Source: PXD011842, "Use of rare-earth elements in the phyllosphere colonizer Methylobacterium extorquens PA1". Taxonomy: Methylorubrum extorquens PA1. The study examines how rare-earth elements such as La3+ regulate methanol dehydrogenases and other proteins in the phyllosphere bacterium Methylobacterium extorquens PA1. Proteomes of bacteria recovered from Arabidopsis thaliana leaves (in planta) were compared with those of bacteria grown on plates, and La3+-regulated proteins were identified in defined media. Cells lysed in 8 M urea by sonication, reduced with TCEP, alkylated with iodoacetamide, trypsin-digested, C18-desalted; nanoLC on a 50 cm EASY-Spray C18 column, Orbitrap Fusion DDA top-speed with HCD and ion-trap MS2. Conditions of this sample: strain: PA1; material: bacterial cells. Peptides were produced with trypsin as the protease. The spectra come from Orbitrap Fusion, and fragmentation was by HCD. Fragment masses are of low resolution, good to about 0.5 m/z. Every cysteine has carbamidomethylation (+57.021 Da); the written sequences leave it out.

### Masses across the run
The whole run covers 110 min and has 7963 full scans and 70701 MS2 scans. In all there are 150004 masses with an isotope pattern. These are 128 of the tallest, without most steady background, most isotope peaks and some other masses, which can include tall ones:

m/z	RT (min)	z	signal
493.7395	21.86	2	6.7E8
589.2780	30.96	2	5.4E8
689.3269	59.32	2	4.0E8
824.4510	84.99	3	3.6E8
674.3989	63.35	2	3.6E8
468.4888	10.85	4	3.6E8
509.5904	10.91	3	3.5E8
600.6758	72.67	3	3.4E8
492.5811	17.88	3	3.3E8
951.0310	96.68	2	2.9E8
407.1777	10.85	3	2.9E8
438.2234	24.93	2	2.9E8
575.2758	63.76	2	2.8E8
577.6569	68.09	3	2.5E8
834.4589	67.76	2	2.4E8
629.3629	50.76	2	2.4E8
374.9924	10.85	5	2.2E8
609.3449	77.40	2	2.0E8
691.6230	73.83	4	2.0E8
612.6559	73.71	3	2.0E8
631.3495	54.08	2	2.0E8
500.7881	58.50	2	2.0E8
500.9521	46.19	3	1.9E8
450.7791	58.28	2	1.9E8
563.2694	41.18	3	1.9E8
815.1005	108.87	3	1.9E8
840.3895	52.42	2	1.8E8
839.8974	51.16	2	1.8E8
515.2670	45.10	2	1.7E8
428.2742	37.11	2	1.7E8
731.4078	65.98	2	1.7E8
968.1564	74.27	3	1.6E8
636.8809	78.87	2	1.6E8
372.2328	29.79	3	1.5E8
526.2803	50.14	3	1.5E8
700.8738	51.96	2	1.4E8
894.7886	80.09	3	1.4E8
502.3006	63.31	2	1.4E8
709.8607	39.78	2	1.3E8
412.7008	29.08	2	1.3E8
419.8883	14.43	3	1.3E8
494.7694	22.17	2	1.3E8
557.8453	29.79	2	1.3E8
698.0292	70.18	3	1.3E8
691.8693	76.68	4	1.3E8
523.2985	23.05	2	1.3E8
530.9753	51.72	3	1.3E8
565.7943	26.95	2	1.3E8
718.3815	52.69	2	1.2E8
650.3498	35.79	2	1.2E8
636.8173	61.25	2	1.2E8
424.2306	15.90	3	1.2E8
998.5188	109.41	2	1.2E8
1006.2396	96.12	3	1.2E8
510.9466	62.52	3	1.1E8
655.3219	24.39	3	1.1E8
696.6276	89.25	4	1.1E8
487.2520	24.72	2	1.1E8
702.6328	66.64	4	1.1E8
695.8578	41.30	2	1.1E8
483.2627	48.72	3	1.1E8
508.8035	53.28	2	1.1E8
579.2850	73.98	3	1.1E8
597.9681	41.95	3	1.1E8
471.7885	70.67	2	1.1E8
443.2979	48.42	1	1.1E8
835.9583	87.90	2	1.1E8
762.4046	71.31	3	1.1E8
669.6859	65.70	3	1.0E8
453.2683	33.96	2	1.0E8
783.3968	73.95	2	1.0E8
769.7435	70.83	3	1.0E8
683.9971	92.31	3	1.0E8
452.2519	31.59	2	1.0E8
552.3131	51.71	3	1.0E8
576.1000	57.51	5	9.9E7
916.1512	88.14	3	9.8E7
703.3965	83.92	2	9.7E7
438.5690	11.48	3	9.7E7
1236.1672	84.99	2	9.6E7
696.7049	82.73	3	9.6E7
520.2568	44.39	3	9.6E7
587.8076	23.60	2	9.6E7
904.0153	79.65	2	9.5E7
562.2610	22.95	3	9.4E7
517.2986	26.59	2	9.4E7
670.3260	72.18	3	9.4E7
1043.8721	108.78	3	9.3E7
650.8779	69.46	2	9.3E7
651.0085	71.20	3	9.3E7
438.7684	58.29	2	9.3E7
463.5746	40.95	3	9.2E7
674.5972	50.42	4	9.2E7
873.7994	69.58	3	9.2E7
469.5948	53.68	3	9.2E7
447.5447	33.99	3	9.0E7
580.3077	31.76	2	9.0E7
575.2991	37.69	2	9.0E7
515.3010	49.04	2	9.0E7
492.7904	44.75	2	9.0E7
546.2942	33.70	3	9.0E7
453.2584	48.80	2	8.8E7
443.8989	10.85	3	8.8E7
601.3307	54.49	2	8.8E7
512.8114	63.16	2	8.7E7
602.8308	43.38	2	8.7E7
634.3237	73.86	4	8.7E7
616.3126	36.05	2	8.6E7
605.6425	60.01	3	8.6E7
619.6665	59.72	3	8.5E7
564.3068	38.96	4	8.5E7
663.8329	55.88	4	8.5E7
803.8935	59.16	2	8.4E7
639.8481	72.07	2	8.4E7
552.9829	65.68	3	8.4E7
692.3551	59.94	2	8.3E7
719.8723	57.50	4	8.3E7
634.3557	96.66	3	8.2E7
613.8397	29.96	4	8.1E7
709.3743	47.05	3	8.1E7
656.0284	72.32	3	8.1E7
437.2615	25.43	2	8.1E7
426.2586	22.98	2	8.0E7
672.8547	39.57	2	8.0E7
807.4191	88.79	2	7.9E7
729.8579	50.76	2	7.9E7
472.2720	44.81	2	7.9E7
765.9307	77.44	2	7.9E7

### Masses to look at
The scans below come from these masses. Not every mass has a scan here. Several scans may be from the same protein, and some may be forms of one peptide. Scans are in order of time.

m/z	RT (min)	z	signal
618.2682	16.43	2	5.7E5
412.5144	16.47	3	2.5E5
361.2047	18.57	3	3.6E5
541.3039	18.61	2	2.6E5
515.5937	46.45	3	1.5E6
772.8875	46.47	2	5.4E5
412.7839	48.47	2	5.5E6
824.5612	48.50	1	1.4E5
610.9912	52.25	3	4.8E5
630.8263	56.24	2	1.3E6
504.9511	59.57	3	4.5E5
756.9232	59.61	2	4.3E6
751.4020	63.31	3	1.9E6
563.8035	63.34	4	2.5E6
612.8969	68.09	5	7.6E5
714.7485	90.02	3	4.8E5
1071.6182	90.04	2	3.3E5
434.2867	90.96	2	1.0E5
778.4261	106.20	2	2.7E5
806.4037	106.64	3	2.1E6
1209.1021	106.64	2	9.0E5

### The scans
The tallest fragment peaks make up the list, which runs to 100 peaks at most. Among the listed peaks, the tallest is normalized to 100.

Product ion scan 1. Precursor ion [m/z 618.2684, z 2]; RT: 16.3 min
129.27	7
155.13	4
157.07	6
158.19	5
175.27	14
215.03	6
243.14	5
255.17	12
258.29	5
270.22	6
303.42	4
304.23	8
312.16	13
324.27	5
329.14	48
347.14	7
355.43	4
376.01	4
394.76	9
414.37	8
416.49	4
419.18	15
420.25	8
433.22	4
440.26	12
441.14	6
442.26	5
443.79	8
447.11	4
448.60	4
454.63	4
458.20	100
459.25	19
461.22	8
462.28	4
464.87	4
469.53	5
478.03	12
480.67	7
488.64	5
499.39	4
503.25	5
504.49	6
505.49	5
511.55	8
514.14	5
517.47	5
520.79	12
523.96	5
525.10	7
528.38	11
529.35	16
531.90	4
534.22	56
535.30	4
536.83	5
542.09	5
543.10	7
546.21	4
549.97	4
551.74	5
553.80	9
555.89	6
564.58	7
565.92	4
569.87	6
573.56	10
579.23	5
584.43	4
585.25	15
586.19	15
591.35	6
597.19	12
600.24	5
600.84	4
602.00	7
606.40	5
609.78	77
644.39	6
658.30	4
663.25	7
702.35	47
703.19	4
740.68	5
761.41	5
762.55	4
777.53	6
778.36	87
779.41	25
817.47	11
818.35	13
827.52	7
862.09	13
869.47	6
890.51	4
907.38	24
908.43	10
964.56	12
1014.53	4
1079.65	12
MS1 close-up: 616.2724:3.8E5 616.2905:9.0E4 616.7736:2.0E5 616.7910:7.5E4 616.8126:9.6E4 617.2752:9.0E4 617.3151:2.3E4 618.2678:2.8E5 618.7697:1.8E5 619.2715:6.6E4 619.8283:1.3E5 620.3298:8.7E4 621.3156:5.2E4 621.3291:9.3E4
Sequence: RFDDEDEGPR
P(correct): 99%
Protein: Uncharacterized protein (KEC54_11405, A0AAX3WN23, Methylorubrum extorquens)
Fragment matches: {"129.27": "a1", "175.27": "y1", "255.17": "y2-NH3", "304.23": "b2", "312.16": "y3-NH3", "329.14": "y3", "419.18": "b3", "440.26": "y4-H2O", "458.20": "y4", "459.25": "y4 13C", "534.22": "b4", "535.30": "b4 13C", "663.25": "b5", "702.35": "y6", "703.19": "y6 13C", "761.41": "b6-NH3", "778.36": "b6", "779.41": "b6 13C", "817.47": "y7", "907.38": "b7", "908.43": "b7 13C", "964.56": "b8", "1079.65": "y9"}

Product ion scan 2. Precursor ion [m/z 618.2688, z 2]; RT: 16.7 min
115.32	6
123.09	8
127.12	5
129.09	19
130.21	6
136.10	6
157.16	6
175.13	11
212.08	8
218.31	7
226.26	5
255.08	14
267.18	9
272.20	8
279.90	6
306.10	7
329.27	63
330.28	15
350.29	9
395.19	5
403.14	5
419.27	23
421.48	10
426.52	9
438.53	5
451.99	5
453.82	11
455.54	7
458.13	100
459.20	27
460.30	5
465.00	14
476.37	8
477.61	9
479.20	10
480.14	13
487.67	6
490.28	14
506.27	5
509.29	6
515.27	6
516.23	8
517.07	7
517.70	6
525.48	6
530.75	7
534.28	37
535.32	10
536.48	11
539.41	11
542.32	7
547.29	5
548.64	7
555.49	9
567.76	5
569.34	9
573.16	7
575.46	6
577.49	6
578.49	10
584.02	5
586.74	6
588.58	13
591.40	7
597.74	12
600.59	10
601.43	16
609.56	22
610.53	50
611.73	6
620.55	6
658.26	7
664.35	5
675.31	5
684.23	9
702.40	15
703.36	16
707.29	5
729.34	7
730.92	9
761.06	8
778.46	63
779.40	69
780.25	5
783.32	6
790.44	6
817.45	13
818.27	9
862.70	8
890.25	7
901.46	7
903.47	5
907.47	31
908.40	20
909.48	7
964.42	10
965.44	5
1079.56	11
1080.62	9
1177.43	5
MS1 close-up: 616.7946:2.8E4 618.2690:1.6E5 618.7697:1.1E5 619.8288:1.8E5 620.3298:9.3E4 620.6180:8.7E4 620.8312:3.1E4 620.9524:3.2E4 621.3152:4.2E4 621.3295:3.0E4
Same precursor as scan 1 and at about the same time. Shared peaks include that scan's b7, b8, y1, y3, y4, y6, y7 and y9.
Sequence: RFDDEDEGPR
P(correct): 99%
Protein: Uncharacterized protein (KEC54_11405, A0AAX3WN23, Methylorubrum extorquens)
Fragment matches: {"129.09": "a1", "157.16": "y1-H2O", "175.13": "y1", "272.20": "y2", "329.27": "y3", "419.27": "b3", "458.13": "y4", "459.20": "y4 13C", "506.27": "a4", "516.23": "b4-H2O", "534.28": "b4", "535.32": "b4 13C", "609.56": "parent-H2O^2", "702.40": "y6", "778.46": "b6", "817.45": "y7", "818.27": "y7 13C", "907.47": "b7", "908.40": "b7 13C", "964.42": "b8", "965.44": "b8 13C", "1079.56": "y9", "1080.62": "y9 13C"}

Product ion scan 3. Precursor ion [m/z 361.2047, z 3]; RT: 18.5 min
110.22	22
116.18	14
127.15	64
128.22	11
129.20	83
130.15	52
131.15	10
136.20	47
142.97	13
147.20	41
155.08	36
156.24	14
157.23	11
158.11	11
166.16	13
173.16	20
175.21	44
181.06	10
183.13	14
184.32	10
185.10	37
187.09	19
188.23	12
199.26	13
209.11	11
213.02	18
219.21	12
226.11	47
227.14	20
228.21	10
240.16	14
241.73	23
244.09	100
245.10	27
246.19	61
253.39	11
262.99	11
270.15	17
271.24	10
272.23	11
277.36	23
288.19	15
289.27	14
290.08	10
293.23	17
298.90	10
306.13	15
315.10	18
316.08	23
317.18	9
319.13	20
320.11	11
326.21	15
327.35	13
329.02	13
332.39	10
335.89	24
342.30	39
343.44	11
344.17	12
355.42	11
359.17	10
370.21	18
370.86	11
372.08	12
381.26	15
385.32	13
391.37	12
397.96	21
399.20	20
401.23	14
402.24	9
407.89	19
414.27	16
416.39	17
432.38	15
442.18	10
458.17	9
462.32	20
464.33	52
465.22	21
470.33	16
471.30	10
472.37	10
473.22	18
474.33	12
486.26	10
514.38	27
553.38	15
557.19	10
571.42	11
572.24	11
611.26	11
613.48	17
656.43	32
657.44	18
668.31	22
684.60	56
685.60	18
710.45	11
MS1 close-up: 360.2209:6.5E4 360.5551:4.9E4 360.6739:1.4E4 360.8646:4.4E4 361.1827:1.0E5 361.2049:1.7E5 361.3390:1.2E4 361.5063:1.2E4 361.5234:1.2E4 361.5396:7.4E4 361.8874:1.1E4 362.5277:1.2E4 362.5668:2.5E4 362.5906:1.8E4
Sequence: GPLRDEVAPK
P(correct): 99%
Protein: ATP-dependent protease ATPase subunit HslU (hslU, A9W0F3, Methylorubrum extorquens)
Fragment matches: {"127.15": "a2", "147.20": "y1", "155.08": "b2", "226.11": "y2-H2O", "244.09": "y2", "270.15": "b5^2", "272.23": "y5^2 or y7^3", "315.10": "y3", "342.30": "y9^3", "407.89": "y7^2", "414.27": "y4", "464.33": "y8^2", "668.31": "b6"}

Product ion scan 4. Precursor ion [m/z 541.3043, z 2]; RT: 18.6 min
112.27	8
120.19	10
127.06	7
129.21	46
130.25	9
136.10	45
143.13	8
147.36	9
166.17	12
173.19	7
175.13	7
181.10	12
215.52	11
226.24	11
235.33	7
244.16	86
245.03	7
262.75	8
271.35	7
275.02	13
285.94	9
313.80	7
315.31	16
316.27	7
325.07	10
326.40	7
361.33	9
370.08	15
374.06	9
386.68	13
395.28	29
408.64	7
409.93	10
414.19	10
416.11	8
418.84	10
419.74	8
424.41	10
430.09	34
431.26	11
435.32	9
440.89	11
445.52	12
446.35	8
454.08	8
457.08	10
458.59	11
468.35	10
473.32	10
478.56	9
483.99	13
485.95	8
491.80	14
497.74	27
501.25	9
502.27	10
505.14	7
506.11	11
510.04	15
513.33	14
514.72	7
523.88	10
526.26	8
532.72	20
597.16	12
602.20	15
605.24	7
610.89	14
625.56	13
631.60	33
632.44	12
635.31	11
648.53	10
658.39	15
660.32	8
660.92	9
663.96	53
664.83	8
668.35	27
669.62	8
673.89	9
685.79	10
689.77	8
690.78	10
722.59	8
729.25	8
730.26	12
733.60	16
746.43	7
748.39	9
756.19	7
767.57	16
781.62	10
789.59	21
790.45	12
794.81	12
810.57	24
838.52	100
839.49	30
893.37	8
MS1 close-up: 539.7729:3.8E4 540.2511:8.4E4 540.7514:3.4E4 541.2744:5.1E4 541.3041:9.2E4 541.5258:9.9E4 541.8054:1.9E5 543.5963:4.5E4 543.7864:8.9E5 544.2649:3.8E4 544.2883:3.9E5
The same neutral mass as scan 3, in a different charge state and at about the same time. Shared peaks include that scan's b6, y2, y3 and y4.
Sequence: GPLRDEVAPK
P(correct): 98%
Protein: ATP-dependent protease ATPase subunit HslU (hslU, A9W0F3, Methylorubrum extorquens)
Fragment matches: {"127.06": "a2", "129.21": "y1-H2O", "226.24": "y2-H2O", "244.16": "y2", "315.31": "y3", "414.19": "y4", "424.41": "b4", "658.39": "y6", "668.35": "b6", "838.52": "b8", "839.49": "b8 13C"}

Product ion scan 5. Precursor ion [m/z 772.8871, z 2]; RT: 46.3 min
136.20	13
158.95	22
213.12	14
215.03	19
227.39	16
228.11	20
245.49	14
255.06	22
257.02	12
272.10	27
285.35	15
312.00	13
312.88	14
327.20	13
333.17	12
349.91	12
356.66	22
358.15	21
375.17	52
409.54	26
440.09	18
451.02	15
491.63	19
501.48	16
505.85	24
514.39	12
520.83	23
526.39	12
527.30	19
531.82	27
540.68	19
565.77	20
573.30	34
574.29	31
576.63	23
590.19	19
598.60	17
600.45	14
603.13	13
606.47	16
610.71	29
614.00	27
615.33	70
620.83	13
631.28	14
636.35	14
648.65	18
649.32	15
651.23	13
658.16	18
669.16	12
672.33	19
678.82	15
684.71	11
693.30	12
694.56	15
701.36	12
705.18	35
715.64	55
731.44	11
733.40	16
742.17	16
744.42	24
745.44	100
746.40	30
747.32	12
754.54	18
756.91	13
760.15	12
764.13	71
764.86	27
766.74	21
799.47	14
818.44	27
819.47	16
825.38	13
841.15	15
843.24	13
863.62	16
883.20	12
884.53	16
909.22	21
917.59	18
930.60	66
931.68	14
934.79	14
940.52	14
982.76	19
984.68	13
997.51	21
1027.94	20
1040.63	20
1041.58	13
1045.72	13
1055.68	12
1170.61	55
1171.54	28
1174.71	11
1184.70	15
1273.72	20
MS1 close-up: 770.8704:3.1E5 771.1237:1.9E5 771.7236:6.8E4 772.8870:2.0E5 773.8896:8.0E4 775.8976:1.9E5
Sequence: DRVEDLAANADLSR
P(correct): 99%
Protein: ATP-dependent protease ATPase subunit HslU (hslU, A9W0F3, Methylorubrum extorquens)
Fragment matches: {"255.06": "b2-NH3", "272.10": "b2", "375.17": "y3", "615.33": "b5", "715.64": "y13^2", "746.40": "y7", "747.32": "y7 13C", "764.13": "parent-H2O^2", "799.47": "b7", "930.60": "y9", "931.68": "y9 13C", "984.68": "b9", "1045.72": "y10", "1055.68": "b10", "1170.61": "b11", "1171.54": "b11 13C", "1174.71": "y11", "1273.72": "y12"}

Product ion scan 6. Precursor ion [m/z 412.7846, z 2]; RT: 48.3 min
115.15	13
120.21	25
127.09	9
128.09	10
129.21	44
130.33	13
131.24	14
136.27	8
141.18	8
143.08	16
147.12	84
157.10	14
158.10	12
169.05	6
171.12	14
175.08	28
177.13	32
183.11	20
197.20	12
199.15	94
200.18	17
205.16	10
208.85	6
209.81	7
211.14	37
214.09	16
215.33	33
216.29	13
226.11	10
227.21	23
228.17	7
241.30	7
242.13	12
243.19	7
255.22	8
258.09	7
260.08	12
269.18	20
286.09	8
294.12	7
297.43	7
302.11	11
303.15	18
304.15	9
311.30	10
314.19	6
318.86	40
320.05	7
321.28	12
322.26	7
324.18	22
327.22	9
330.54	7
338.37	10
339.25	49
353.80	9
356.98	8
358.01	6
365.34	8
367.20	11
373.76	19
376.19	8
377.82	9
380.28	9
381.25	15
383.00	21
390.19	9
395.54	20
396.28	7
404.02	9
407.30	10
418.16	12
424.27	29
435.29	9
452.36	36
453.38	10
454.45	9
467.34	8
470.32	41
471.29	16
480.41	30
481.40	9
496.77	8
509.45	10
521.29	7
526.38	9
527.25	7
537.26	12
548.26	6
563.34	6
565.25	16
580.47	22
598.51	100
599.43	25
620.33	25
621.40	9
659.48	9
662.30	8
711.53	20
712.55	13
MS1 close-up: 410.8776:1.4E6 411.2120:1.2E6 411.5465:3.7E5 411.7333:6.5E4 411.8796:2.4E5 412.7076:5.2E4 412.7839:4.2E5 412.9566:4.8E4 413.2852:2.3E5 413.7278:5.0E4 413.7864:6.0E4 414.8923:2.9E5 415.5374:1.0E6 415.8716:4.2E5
Sequence: IIKPILGA
P(correct): 98%
Protein: Thioredoxin domain-containing protein (TK0001_2558, A0A2N9APU6, Methylorubrum extorquens)
Fragment matches: {"147.12": "y2", "199.15": "a2", "227.21": "b2", "327.22": "a3", "338.37": "b3-NH3", "404.02": "parent-H2O^2", "435.29": "b4-NH3", "452.36": "b4", "453.38": "b4 13C", "470.32": "y5", "471.29": "y5 13C", "598.51": "y6", "599.43": "y6 13C", "711.53": "y7"}

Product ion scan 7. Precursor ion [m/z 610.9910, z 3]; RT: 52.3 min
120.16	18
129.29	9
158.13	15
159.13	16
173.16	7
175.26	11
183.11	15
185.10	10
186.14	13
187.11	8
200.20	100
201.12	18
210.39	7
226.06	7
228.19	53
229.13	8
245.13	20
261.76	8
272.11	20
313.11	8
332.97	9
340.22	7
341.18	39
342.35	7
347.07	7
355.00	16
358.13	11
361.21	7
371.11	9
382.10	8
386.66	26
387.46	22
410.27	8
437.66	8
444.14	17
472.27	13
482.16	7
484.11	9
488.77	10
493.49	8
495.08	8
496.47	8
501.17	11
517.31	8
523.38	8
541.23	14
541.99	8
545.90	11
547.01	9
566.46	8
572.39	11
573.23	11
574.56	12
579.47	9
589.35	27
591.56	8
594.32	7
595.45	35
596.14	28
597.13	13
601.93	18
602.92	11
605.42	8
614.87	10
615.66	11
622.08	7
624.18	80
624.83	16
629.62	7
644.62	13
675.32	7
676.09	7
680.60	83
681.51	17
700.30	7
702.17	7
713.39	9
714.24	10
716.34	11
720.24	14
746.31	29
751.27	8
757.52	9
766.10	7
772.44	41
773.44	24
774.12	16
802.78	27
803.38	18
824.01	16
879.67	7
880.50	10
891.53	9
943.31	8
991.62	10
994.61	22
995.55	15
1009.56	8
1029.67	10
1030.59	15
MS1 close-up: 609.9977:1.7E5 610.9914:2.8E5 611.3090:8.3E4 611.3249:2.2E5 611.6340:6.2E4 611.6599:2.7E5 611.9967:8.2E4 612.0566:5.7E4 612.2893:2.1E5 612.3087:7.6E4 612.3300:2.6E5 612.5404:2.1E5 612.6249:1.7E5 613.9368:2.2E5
Sequence: NILMIGPTGCGKTEIAR
P(correct): 99%
Protein: ATP-dependent protease ATPase subunit HslU (hslU, A9W0F3, Methylorubrum extorquens)
Fragment matches: {"175.26": "y1", "200.20": "a2", "228.19": "b2", "313.11": "a3", "341.18": "b3", "472.27": "b4", "496.47": "y9^2", "589.35": "y5", "595.45": "y11^2", "622.08": "b12^2", "624.18": "y12^2", "680.60": "y13^2", "802.78": "y15^2", "991.62": "y9"}

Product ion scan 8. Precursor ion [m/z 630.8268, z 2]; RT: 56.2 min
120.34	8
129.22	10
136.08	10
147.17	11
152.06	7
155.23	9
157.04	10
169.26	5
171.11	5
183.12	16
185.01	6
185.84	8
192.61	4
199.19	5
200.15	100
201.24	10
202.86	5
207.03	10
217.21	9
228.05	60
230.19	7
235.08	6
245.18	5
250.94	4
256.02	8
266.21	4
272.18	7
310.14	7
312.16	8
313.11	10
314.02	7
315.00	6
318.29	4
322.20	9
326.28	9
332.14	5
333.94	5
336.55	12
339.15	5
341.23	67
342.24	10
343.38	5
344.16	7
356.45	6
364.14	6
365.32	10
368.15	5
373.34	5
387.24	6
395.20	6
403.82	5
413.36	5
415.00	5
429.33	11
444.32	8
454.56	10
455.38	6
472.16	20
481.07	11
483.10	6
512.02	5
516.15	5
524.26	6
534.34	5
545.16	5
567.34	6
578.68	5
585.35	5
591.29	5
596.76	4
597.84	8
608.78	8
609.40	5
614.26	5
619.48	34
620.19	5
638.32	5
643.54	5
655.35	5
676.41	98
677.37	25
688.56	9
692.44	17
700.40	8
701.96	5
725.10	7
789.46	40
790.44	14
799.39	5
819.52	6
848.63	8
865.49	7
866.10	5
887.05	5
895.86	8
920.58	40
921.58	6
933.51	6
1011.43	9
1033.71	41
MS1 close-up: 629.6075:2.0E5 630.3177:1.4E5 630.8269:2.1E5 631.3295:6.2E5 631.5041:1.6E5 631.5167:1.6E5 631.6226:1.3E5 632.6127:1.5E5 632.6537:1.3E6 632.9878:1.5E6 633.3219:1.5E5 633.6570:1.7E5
Relative to scan 7, the neutral mass is about 570.31 Da lighter. Recurring here: that scan's b2, b3 and b4.
Sequence: NILMIGPTGCGK
P(correct): 99%
Protein: ATP-dependent protease ATPase subunit HslU (hslU, A9W0F3, Methylorubrum extorquens)
Fragment matches: {"129.22": "y1-H2O", "147.17": "y1", "200.15": "a2", "228.05": "b2", "313.11": "a3", "341.23": "b3", "364.14": "y3", "444.32": "a4", "472.16": "b4", "567.34": "b5-H2O", "585.35": "b5", "619.48": "y6", "676.41": "y7", "677.37": "y7 13C", "789.46": "y8", "790.44": "y8 13C", "920.58": "y9", "921.58": "y9 13C", "1033.71": "y10"}

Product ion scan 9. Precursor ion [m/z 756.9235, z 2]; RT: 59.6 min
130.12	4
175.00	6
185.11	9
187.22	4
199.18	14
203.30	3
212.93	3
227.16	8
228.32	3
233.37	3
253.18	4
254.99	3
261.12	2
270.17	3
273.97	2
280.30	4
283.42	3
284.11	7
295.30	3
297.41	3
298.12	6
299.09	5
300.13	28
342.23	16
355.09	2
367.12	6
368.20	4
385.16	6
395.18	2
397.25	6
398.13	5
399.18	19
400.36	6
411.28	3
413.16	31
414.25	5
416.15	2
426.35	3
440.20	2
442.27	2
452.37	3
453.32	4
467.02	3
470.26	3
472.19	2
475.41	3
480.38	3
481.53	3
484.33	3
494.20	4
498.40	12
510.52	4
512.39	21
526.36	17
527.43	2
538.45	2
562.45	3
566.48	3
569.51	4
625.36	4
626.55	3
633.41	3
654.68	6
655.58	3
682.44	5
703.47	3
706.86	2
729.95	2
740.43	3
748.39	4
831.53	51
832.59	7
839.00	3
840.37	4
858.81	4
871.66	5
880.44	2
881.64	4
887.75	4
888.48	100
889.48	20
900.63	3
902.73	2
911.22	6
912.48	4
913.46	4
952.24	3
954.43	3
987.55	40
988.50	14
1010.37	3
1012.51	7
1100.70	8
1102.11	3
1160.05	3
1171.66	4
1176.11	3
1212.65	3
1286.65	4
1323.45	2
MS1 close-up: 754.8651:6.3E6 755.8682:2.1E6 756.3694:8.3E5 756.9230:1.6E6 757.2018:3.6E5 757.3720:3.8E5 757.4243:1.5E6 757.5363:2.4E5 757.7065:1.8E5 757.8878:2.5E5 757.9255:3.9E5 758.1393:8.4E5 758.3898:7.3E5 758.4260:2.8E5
Sequence: ILDALVGPTASQATR
P(correct): 99%
Protein: ATP-dependent protease ATPase subunit HslU (hslU, A9W0F3, Methylorubrum extorquens)
Fragment matches: {"199.18": "a2", "227.16": "b2", "342.23": "b3", "395.18": "b4-H2O", "413.16": "b4", "414.25": "b4 13C", "475.41": "y4", "498.40": "a5", "526.36": "b5", "527.43": "b5 13C", "562.45": "y5", "625.36": "b6", "633.41": "y6", "682.44": "b7", "831.53": "y8", "832.59": "y8 13C", "888.48": "y9", "889.48": "y9 13C", "987.55": "y10", "988.50": "y10 13C", "1100.70": "y11", "1171.66": "y12", "1286.65": "y13"}

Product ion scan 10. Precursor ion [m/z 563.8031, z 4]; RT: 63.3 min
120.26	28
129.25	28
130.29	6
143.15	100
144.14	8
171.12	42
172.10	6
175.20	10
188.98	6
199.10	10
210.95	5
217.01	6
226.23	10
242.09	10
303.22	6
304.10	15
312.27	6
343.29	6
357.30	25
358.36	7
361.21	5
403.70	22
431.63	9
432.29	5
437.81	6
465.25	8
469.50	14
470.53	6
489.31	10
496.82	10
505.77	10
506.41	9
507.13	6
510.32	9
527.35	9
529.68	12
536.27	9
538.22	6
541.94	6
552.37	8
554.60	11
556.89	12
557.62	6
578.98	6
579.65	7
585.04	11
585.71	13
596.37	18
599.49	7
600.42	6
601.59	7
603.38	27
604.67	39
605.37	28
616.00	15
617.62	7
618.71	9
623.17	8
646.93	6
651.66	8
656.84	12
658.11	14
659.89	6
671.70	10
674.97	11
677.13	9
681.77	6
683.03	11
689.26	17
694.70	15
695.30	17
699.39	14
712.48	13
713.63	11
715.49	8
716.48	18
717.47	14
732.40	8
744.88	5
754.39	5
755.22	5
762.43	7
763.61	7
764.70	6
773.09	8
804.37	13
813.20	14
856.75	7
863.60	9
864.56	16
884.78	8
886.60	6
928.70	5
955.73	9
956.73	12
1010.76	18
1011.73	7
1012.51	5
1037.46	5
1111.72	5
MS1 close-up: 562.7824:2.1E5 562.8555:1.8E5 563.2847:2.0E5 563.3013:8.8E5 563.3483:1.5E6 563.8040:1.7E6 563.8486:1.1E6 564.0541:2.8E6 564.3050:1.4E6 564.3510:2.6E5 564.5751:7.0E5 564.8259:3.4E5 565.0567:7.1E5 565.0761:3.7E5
Sequence: GLDTLKVESTPTFFINGEKR
P(correct): 99%
Protein: Thioredoxin domain-containing protein (TK0001_2558, A0A2N9APU6, Methylorubrum extorquens)
Fragment matches: {"120.26": "immonium F", "143.15": "a2", "171.12": "b2", "175.20": "y1", "303.22": "y2", "489.31": "y4", "603.38": "y5", "604.67": "y10^2", "716.48": "y6", "763.61": "y13^2", "813.20": "y14^2", "863.60": "y7", "1010.76": "y8", "1011.73": "y8 13C", "1111.72": "y9"}

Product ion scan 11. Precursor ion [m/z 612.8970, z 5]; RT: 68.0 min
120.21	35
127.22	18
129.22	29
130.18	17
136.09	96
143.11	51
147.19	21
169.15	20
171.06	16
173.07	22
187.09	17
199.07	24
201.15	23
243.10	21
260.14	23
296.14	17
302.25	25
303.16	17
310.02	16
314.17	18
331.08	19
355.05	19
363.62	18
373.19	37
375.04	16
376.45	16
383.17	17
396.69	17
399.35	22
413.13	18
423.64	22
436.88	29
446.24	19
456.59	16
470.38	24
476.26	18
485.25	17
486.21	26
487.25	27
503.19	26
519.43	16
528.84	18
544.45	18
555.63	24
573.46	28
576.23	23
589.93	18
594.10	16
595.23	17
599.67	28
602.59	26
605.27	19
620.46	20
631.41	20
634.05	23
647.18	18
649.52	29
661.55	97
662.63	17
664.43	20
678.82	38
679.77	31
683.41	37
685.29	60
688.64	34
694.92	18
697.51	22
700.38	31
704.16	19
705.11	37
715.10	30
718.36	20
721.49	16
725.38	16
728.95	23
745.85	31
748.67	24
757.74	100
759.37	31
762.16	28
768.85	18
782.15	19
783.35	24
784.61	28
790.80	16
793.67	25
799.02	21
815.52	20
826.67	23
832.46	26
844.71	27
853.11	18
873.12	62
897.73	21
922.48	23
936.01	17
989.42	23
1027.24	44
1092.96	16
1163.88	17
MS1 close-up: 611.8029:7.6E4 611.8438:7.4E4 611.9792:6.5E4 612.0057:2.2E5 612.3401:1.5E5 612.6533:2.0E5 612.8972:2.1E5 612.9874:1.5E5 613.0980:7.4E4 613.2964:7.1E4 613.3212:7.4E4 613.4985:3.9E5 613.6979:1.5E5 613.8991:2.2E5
Sequence: VTIIEYASMTCSHCAHFHATTWPVLK
P(correct): 85%
Protein: Thioredoxin domain-containing protein (TK0001_2558, A0A2N9APU6, Methylorubrum extorquens)
Fragment matches: {"120.21": "immonium F", "136.09": "immonium Y", "147.19": "y1", "173.07": "a2", "201.15": "b2", "260.14": "y2", "314.17": "b3", "685.29": "y17^3", "757.74": "y19^3", "784.61": "y13^2", "853.11": "y14^2", "1027.24": "y17^2"}

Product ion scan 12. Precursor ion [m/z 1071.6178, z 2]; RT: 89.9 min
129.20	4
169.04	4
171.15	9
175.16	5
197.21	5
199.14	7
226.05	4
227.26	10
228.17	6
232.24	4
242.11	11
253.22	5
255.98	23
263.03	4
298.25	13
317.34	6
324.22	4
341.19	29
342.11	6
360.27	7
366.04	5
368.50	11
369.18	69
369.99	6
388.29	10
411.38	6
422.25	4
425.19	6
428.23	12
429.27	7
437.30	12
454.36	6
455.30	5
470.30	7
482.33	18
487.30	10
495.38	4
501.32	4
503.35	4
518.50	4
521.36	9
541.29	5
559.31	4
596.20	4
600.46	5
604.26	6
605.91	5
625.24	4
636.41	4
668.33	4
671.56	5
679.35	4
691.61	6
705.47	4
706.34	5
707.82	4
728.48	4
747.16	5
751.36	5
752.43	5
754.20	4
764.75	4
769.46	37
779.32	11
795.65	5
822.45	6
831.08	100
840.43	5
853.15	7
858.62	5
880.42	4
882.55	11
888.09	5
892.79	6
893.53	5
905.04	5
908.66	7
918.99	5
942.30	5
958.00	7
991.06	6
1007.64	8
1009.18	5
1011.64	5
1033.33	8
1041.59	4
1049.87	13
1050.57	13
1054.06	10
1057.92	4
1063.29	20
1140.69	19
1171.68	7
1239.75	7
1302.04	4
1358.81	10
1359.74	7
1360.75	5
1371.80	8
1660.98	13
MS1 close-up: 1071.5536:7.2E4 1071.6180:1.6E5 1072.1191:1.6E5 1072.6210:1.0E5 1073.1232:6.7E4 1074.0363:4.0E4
Sequence: ILAAIPGPVAVEEIPIAQGAGR
P(correct): 99%
Protein: Molybdopterin molybdenumtransferase (KEC54_26730, A0AAX3WIS7, Methylorubrum extorquens)
Fragment matches: {"175.16": "y1", "199.14": "a2", "227.26": "b2", "232.24": "y2", "298.25": "b3", "341.19": "a4", "360.27": "y4", "369.18": "b4", "369.99": "b4 13C", "454.36": "a5", "470.30": "y5-H2O", "482.33": "b5", "541.29": "y6-H2O", "559.31": "y6", "636.41": "b7", "751.36": "y8-H2O", "752.43": "y8-NH3", "769.46": "y8", "831.08": "y17^2", "882.55": "y9", "1011.64": "y10", "1140.69": "y11", "1239.75": "y12", "1660.98": "y17"}

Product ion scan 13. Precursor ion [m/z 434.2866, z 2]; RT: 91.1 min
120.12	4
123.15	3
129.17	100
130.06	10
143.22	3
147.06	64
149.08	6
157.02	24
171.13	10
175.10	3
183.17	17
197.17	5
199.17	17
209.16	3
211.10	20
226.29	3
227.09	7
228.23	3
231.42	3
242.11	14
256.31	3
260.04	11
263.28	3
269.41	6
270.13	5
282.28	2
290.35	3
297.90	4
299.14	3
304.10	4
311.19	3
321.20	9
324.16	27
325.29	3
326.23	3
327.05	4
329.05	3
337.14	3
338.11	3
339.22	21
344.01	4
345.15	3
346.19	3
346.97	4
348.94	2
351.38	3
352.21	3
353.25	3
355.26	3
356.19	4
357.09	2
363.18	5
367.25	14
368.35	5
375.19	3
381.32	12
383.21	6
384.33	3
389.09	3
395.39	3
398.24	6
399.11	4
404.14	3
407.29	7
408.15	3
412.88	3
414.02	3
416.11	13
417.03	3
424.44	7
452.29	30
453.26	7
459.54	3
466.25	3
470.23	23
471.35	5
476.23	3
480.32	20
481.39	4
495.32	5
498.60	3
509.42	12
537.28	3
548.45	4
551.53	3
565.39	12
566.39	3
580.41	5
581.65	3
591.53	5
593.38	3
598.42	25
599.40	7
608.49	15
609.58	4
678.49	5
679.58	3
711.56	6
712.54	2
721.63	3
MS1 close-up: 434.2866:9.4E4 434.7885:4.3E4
Compared with scan 6, the neutral mass is about 43.00 Da heavier. Recurring here: scan 6's y2, y5 and y6. Shifted by that mass: that scan's b2 to 270.13, b4 to 495.32.
Sequence: (+43.01)-IIKPILGA
P(correct): 90%
Protein: Thioredoxin domain-containing protein (TK0001_2558, A0A2N9APU6, Methylorubrum extorquens)
Fragment matches: {"129.17": "a1", "147.06": "y2", "157.02": "b1", "242.11": "a2 or y3-H2O", "260.04": "y3", "270.13": "b2", "381.32": "b3-NH3", "398.24": "b3", "470.23": "y5", "471.35": "y5 13C", "495.32": "b4", "598.42": "y6", "599.40": "y6 13C", "608.49": "b5", "609.58": "b5 13C"}

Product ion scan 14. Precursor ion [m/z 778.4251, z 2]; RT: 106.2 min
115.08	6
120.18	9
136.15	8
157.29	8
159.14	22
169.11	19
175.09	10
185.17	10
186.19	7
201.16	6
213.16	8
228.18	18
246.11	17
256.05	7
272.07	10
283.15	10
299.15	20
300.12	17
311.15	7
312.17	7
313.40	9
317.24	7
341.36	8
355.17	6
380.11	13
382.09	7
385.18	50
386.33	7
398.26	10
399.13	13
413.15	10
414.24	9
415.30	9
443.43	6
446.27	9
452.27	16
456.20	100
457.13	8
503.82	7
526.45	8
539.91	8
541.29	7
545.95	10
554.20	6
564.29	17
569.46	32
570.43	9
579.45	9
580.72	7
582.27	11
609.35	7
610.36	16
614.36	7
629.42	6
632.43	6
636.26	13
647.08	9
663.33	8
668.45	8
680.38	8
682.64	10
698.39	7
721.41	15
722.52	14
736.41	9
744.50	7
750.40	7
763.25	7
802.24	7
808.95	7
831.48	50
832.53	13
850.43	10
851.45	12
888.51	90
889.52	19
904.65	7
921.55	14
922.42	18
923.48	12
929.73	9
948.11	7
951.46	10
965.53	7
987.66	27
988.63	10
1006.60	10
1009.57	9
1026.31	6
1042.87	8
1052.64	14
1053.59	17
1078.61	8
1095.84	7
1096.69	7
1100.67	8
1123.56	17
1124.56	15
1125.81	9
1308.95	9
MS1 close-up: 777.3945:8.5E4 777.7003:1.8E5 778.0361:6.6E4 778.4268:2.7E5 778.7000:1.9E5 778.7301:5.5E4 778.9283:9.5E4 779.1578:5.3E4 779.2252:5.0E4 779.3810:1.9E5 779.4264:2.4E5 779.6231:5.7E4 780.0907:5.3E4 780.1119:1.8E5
Against scan 9, the neutral mass is about 43.00 Da heavier. Recurring here: that scan's y8, y9, y10 and y11. Moved by the same mass: that scan's b3 to 385.18, b4 to 456.20, b5 to 569.46, b6 to 668.45.
Sequence: (+43.01)-ILDALVGPTASQATR
P(correct): 90%
Protein: ATP-dependent protease ATPase subunit HslU (hslU, A9W0F3, Methylorubrum extorquens)
Fragment matches: {"175.09": "y1", "385.18": "b3", "386.33": "b3 13C", "456.20": "b4", "457.13": "b4 13C", "541.29": "a5", "569.46": "b5", "570.43": "b5 13C", "668.45": "b6", "831.48": "y8", "832.53": "y8 13C", "888.51": "y9", "889.52": "y9 13C", "987.66": "y10", "988.63": "y10 13C", "1100.67": "y11"}

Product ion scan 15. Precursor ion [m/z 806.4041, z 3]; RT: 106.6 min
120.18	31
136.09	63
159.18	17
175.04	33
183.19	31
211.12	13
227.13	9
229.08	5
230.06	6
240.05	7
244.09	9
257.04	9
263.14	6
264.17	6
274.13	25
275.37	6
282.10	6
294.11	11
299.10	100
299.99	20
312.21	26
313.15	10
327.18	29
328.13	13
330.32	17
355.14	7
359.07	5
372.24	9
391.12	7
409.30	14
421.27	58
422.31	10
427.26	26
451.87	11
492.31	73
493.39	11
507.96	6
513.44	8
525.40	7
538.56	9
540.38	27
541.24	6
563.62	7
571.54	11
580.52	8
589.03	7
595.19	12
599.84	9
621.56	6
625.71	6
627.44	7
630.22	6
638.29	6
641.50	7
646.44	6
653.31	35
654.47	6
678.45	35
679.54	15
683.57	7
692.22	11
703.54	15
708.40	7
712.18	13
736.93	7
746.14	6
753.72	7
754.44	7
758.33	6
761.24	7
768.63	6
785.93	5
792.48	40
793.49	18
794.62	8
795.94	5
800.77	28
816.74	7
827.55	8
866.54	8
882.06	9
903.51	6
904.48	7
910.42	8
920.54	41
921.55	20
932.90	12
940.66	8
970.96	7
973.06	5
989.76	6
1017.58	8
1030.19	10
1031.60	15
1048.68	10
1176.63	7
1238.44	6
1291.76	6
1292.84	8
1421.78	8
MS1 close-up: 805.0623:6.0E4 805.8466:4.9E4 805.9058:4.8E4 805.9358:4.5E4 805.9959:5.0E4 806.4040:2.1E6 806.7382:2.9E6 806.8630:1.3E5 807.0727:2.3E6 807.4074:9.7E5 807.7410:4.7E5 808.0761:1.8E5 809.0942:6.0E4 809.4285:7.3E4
Sequence: YYPITDLLFDQQQNWAFVR
P(correct): 99%
Protein: Thioredoxin domain-containing protein (TK0001_2558, A0A2N9APU6, Methylorubrum extorquens)
Fragment matches: {"120.18": "immonium F", "136.09": "immonium Y", "159.18": "immonium W", "175.04": "y1", "211.12": "y3^2", "274.13": "y2", "299.10": "a2", "327.18": "b2", "421.27": "y3", "422.31": "y3 13C", "492.31": "y4", "493.39": "y4 13C", "589.03": "y9^2", "638.29": "b5", "646.44": "y10^2", "678.45": "y5", "679.54": "y5 13C", "792.48": "y6", "793.49": "y6 13C", "800.77": "parent-H2O^3", "866.54": "b7", "903.51": "y7-NH3", "920.54": "y7", "921.55": "y7 13C", "1031.60": "y8-NH3", "1048.68": "y8", "1176.63": "y9", "1291.76": "y10"}

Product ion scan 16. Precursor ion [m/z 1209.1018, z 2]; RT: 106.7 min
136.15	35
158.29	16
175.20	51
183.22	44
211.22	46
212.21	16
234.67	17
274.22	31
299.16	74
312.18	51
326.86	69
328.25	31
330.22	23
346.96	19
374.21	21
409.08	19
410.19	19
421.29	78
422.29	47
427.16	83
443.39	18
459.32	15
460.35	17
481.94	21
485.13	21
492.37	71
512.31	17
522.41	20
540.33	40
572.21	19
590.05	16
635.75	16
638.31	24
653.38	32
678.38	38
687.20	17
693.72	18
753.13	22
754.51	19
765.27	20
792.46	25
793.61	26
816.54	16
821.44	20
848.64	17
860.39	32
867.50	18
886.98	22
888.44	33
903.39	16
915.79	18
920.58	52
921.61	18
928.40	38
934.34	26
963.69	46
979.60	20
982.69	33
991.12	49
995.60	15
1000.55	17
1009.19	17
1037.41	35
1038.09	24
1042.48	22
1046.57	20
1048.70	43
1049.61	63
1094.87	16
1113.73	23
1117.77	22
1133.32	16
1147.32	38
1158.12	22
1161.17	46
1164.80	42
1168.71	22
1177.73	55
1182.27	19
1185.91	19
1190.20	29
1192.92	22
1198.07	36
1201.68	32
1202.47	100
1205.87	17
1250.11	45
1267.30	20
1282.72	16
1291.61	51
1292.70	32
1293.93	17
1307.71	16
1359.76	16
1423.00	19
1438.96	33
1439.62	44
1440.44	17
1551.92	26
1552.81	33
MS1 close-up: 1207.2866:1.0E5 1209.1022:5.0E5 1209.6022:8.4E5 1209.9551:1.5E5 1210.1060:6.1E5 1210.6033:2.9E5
The same neutral mass as scan 15, in a different charge state and at about the same time. Shared peaks include that scan's y2, y3, y4, y5, y6, y7, y8 and y10.
Sequence: YYPITDLLFDQQQNWAFVR
P(correct): 99%
Protein: Thioredoxin domain-containing protein (TK0001_2558, A0A2N9APU6, Methylorubrum extorquens)
Fragment matches: {"175.20": "y1", "274.22": "y2", "299.16": "a2", "421.29": "y3", "492.37": "y4", "638.31": "b5", "678.38": "y5", "792.46": "y6", "920.58": "y7", "921.61": "y7 13C", "979.60": "b8", "1048.70": "y8", "1291.61": "y10", "1292.70": "y10 13C", "1551.92": "y12"}

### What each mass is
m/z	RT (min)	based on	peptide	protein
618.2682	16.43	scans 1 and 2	RFDDEDEGPR	Uncharacterized protein (A0AAX3WN23)
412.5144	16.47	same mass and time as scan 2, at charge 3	RFDDEDEGPR	Uncharacterized protein (A0AAX3WN23)
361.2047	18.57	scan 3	GPLRDEVAPK	hslU
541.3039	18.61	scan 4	GPLRDEVAPK	hslU
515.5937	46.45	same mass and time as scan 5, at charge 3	DRVEDLAANADLSR	hslU
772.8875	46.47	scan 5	DRVEDLAANADLSR	hslU
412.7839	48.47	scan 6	IIKPILGA	Thioredoxin domain-containing protein (A0A2N9APU6)
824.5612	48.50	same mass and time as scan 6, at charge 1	IIKPILGA	Thioredoxin domain-containing protein (A0A2N9APU6)
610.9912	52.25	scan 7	NILMIGPTGCGKTEIAR	hslU
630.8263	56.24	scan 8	NILMIGPTGCGK	hslU
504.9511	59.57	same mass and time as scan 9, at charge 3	ILDALVGPTASQATR	hslU
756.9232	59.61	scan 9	ILDALVGPTASQATR	hslU
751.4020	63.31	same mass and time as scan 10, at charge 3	GLDTLKVESTPTFFINGEKR	Thioredoxin domain-containing protein (A0A2N9APU6)
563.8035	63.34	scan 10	GLDTLKVESTPTFFINGEKR	Thioredoxin domain-containing protein (A0A2N9APU6)
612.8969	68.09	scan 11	VTIIEYASMTCSHCAHFHATTWPVLK	Thioredoxin domain-containing protein (A0A2N9APU6)
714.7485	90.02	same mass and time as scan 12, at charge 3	ILAAIPGPVAVEEIPIAQGAGR	Molybdopterin molybdenumtransferase (A0AAX3WIS7)
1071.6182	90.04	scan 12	ILAAIPGPVAVEEIPIAQGAGR	Molybdopterin molybdenumtransferase (A0AAX3WIS7)
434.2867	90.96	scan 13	(+43.01)-IIKPILGA	Thioredoxin domain-containing protein (A0A2N9APU6)
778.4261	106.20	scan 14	(+43.01)-ILDALVGPTASQATR	hslU
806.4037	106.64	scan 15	YYPITDLLFDQQQNWAFVR	Thioredoxin domain-containing protein (A0A2N9APU6)
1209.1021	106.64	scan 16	YYPITDLLFDQQQNWAFVR	Thioredoxin domain-containing protein (A0A2N9APU6)

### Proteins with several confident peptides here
- Scans 3, 4, 5, 7, 8, 9 and 14: 5 peptides of ATP-dependent protease ATPase subunit HslU (hslU, A9W0F3, Methylorubrum extorquens). These scans cover residues 42-68, 131-145 and 421-434 of its 437 residues.
- Scans 6, 10, 11, 13, 15 and 16: 4 peptides of Thioredoxin domain-containing protein (TK0001_2558, A0A2N9APU6, Methylorubrum extorquens). These scans cover residues 56-81, 118-136, 179-198 and 210-217 of its 217 residues.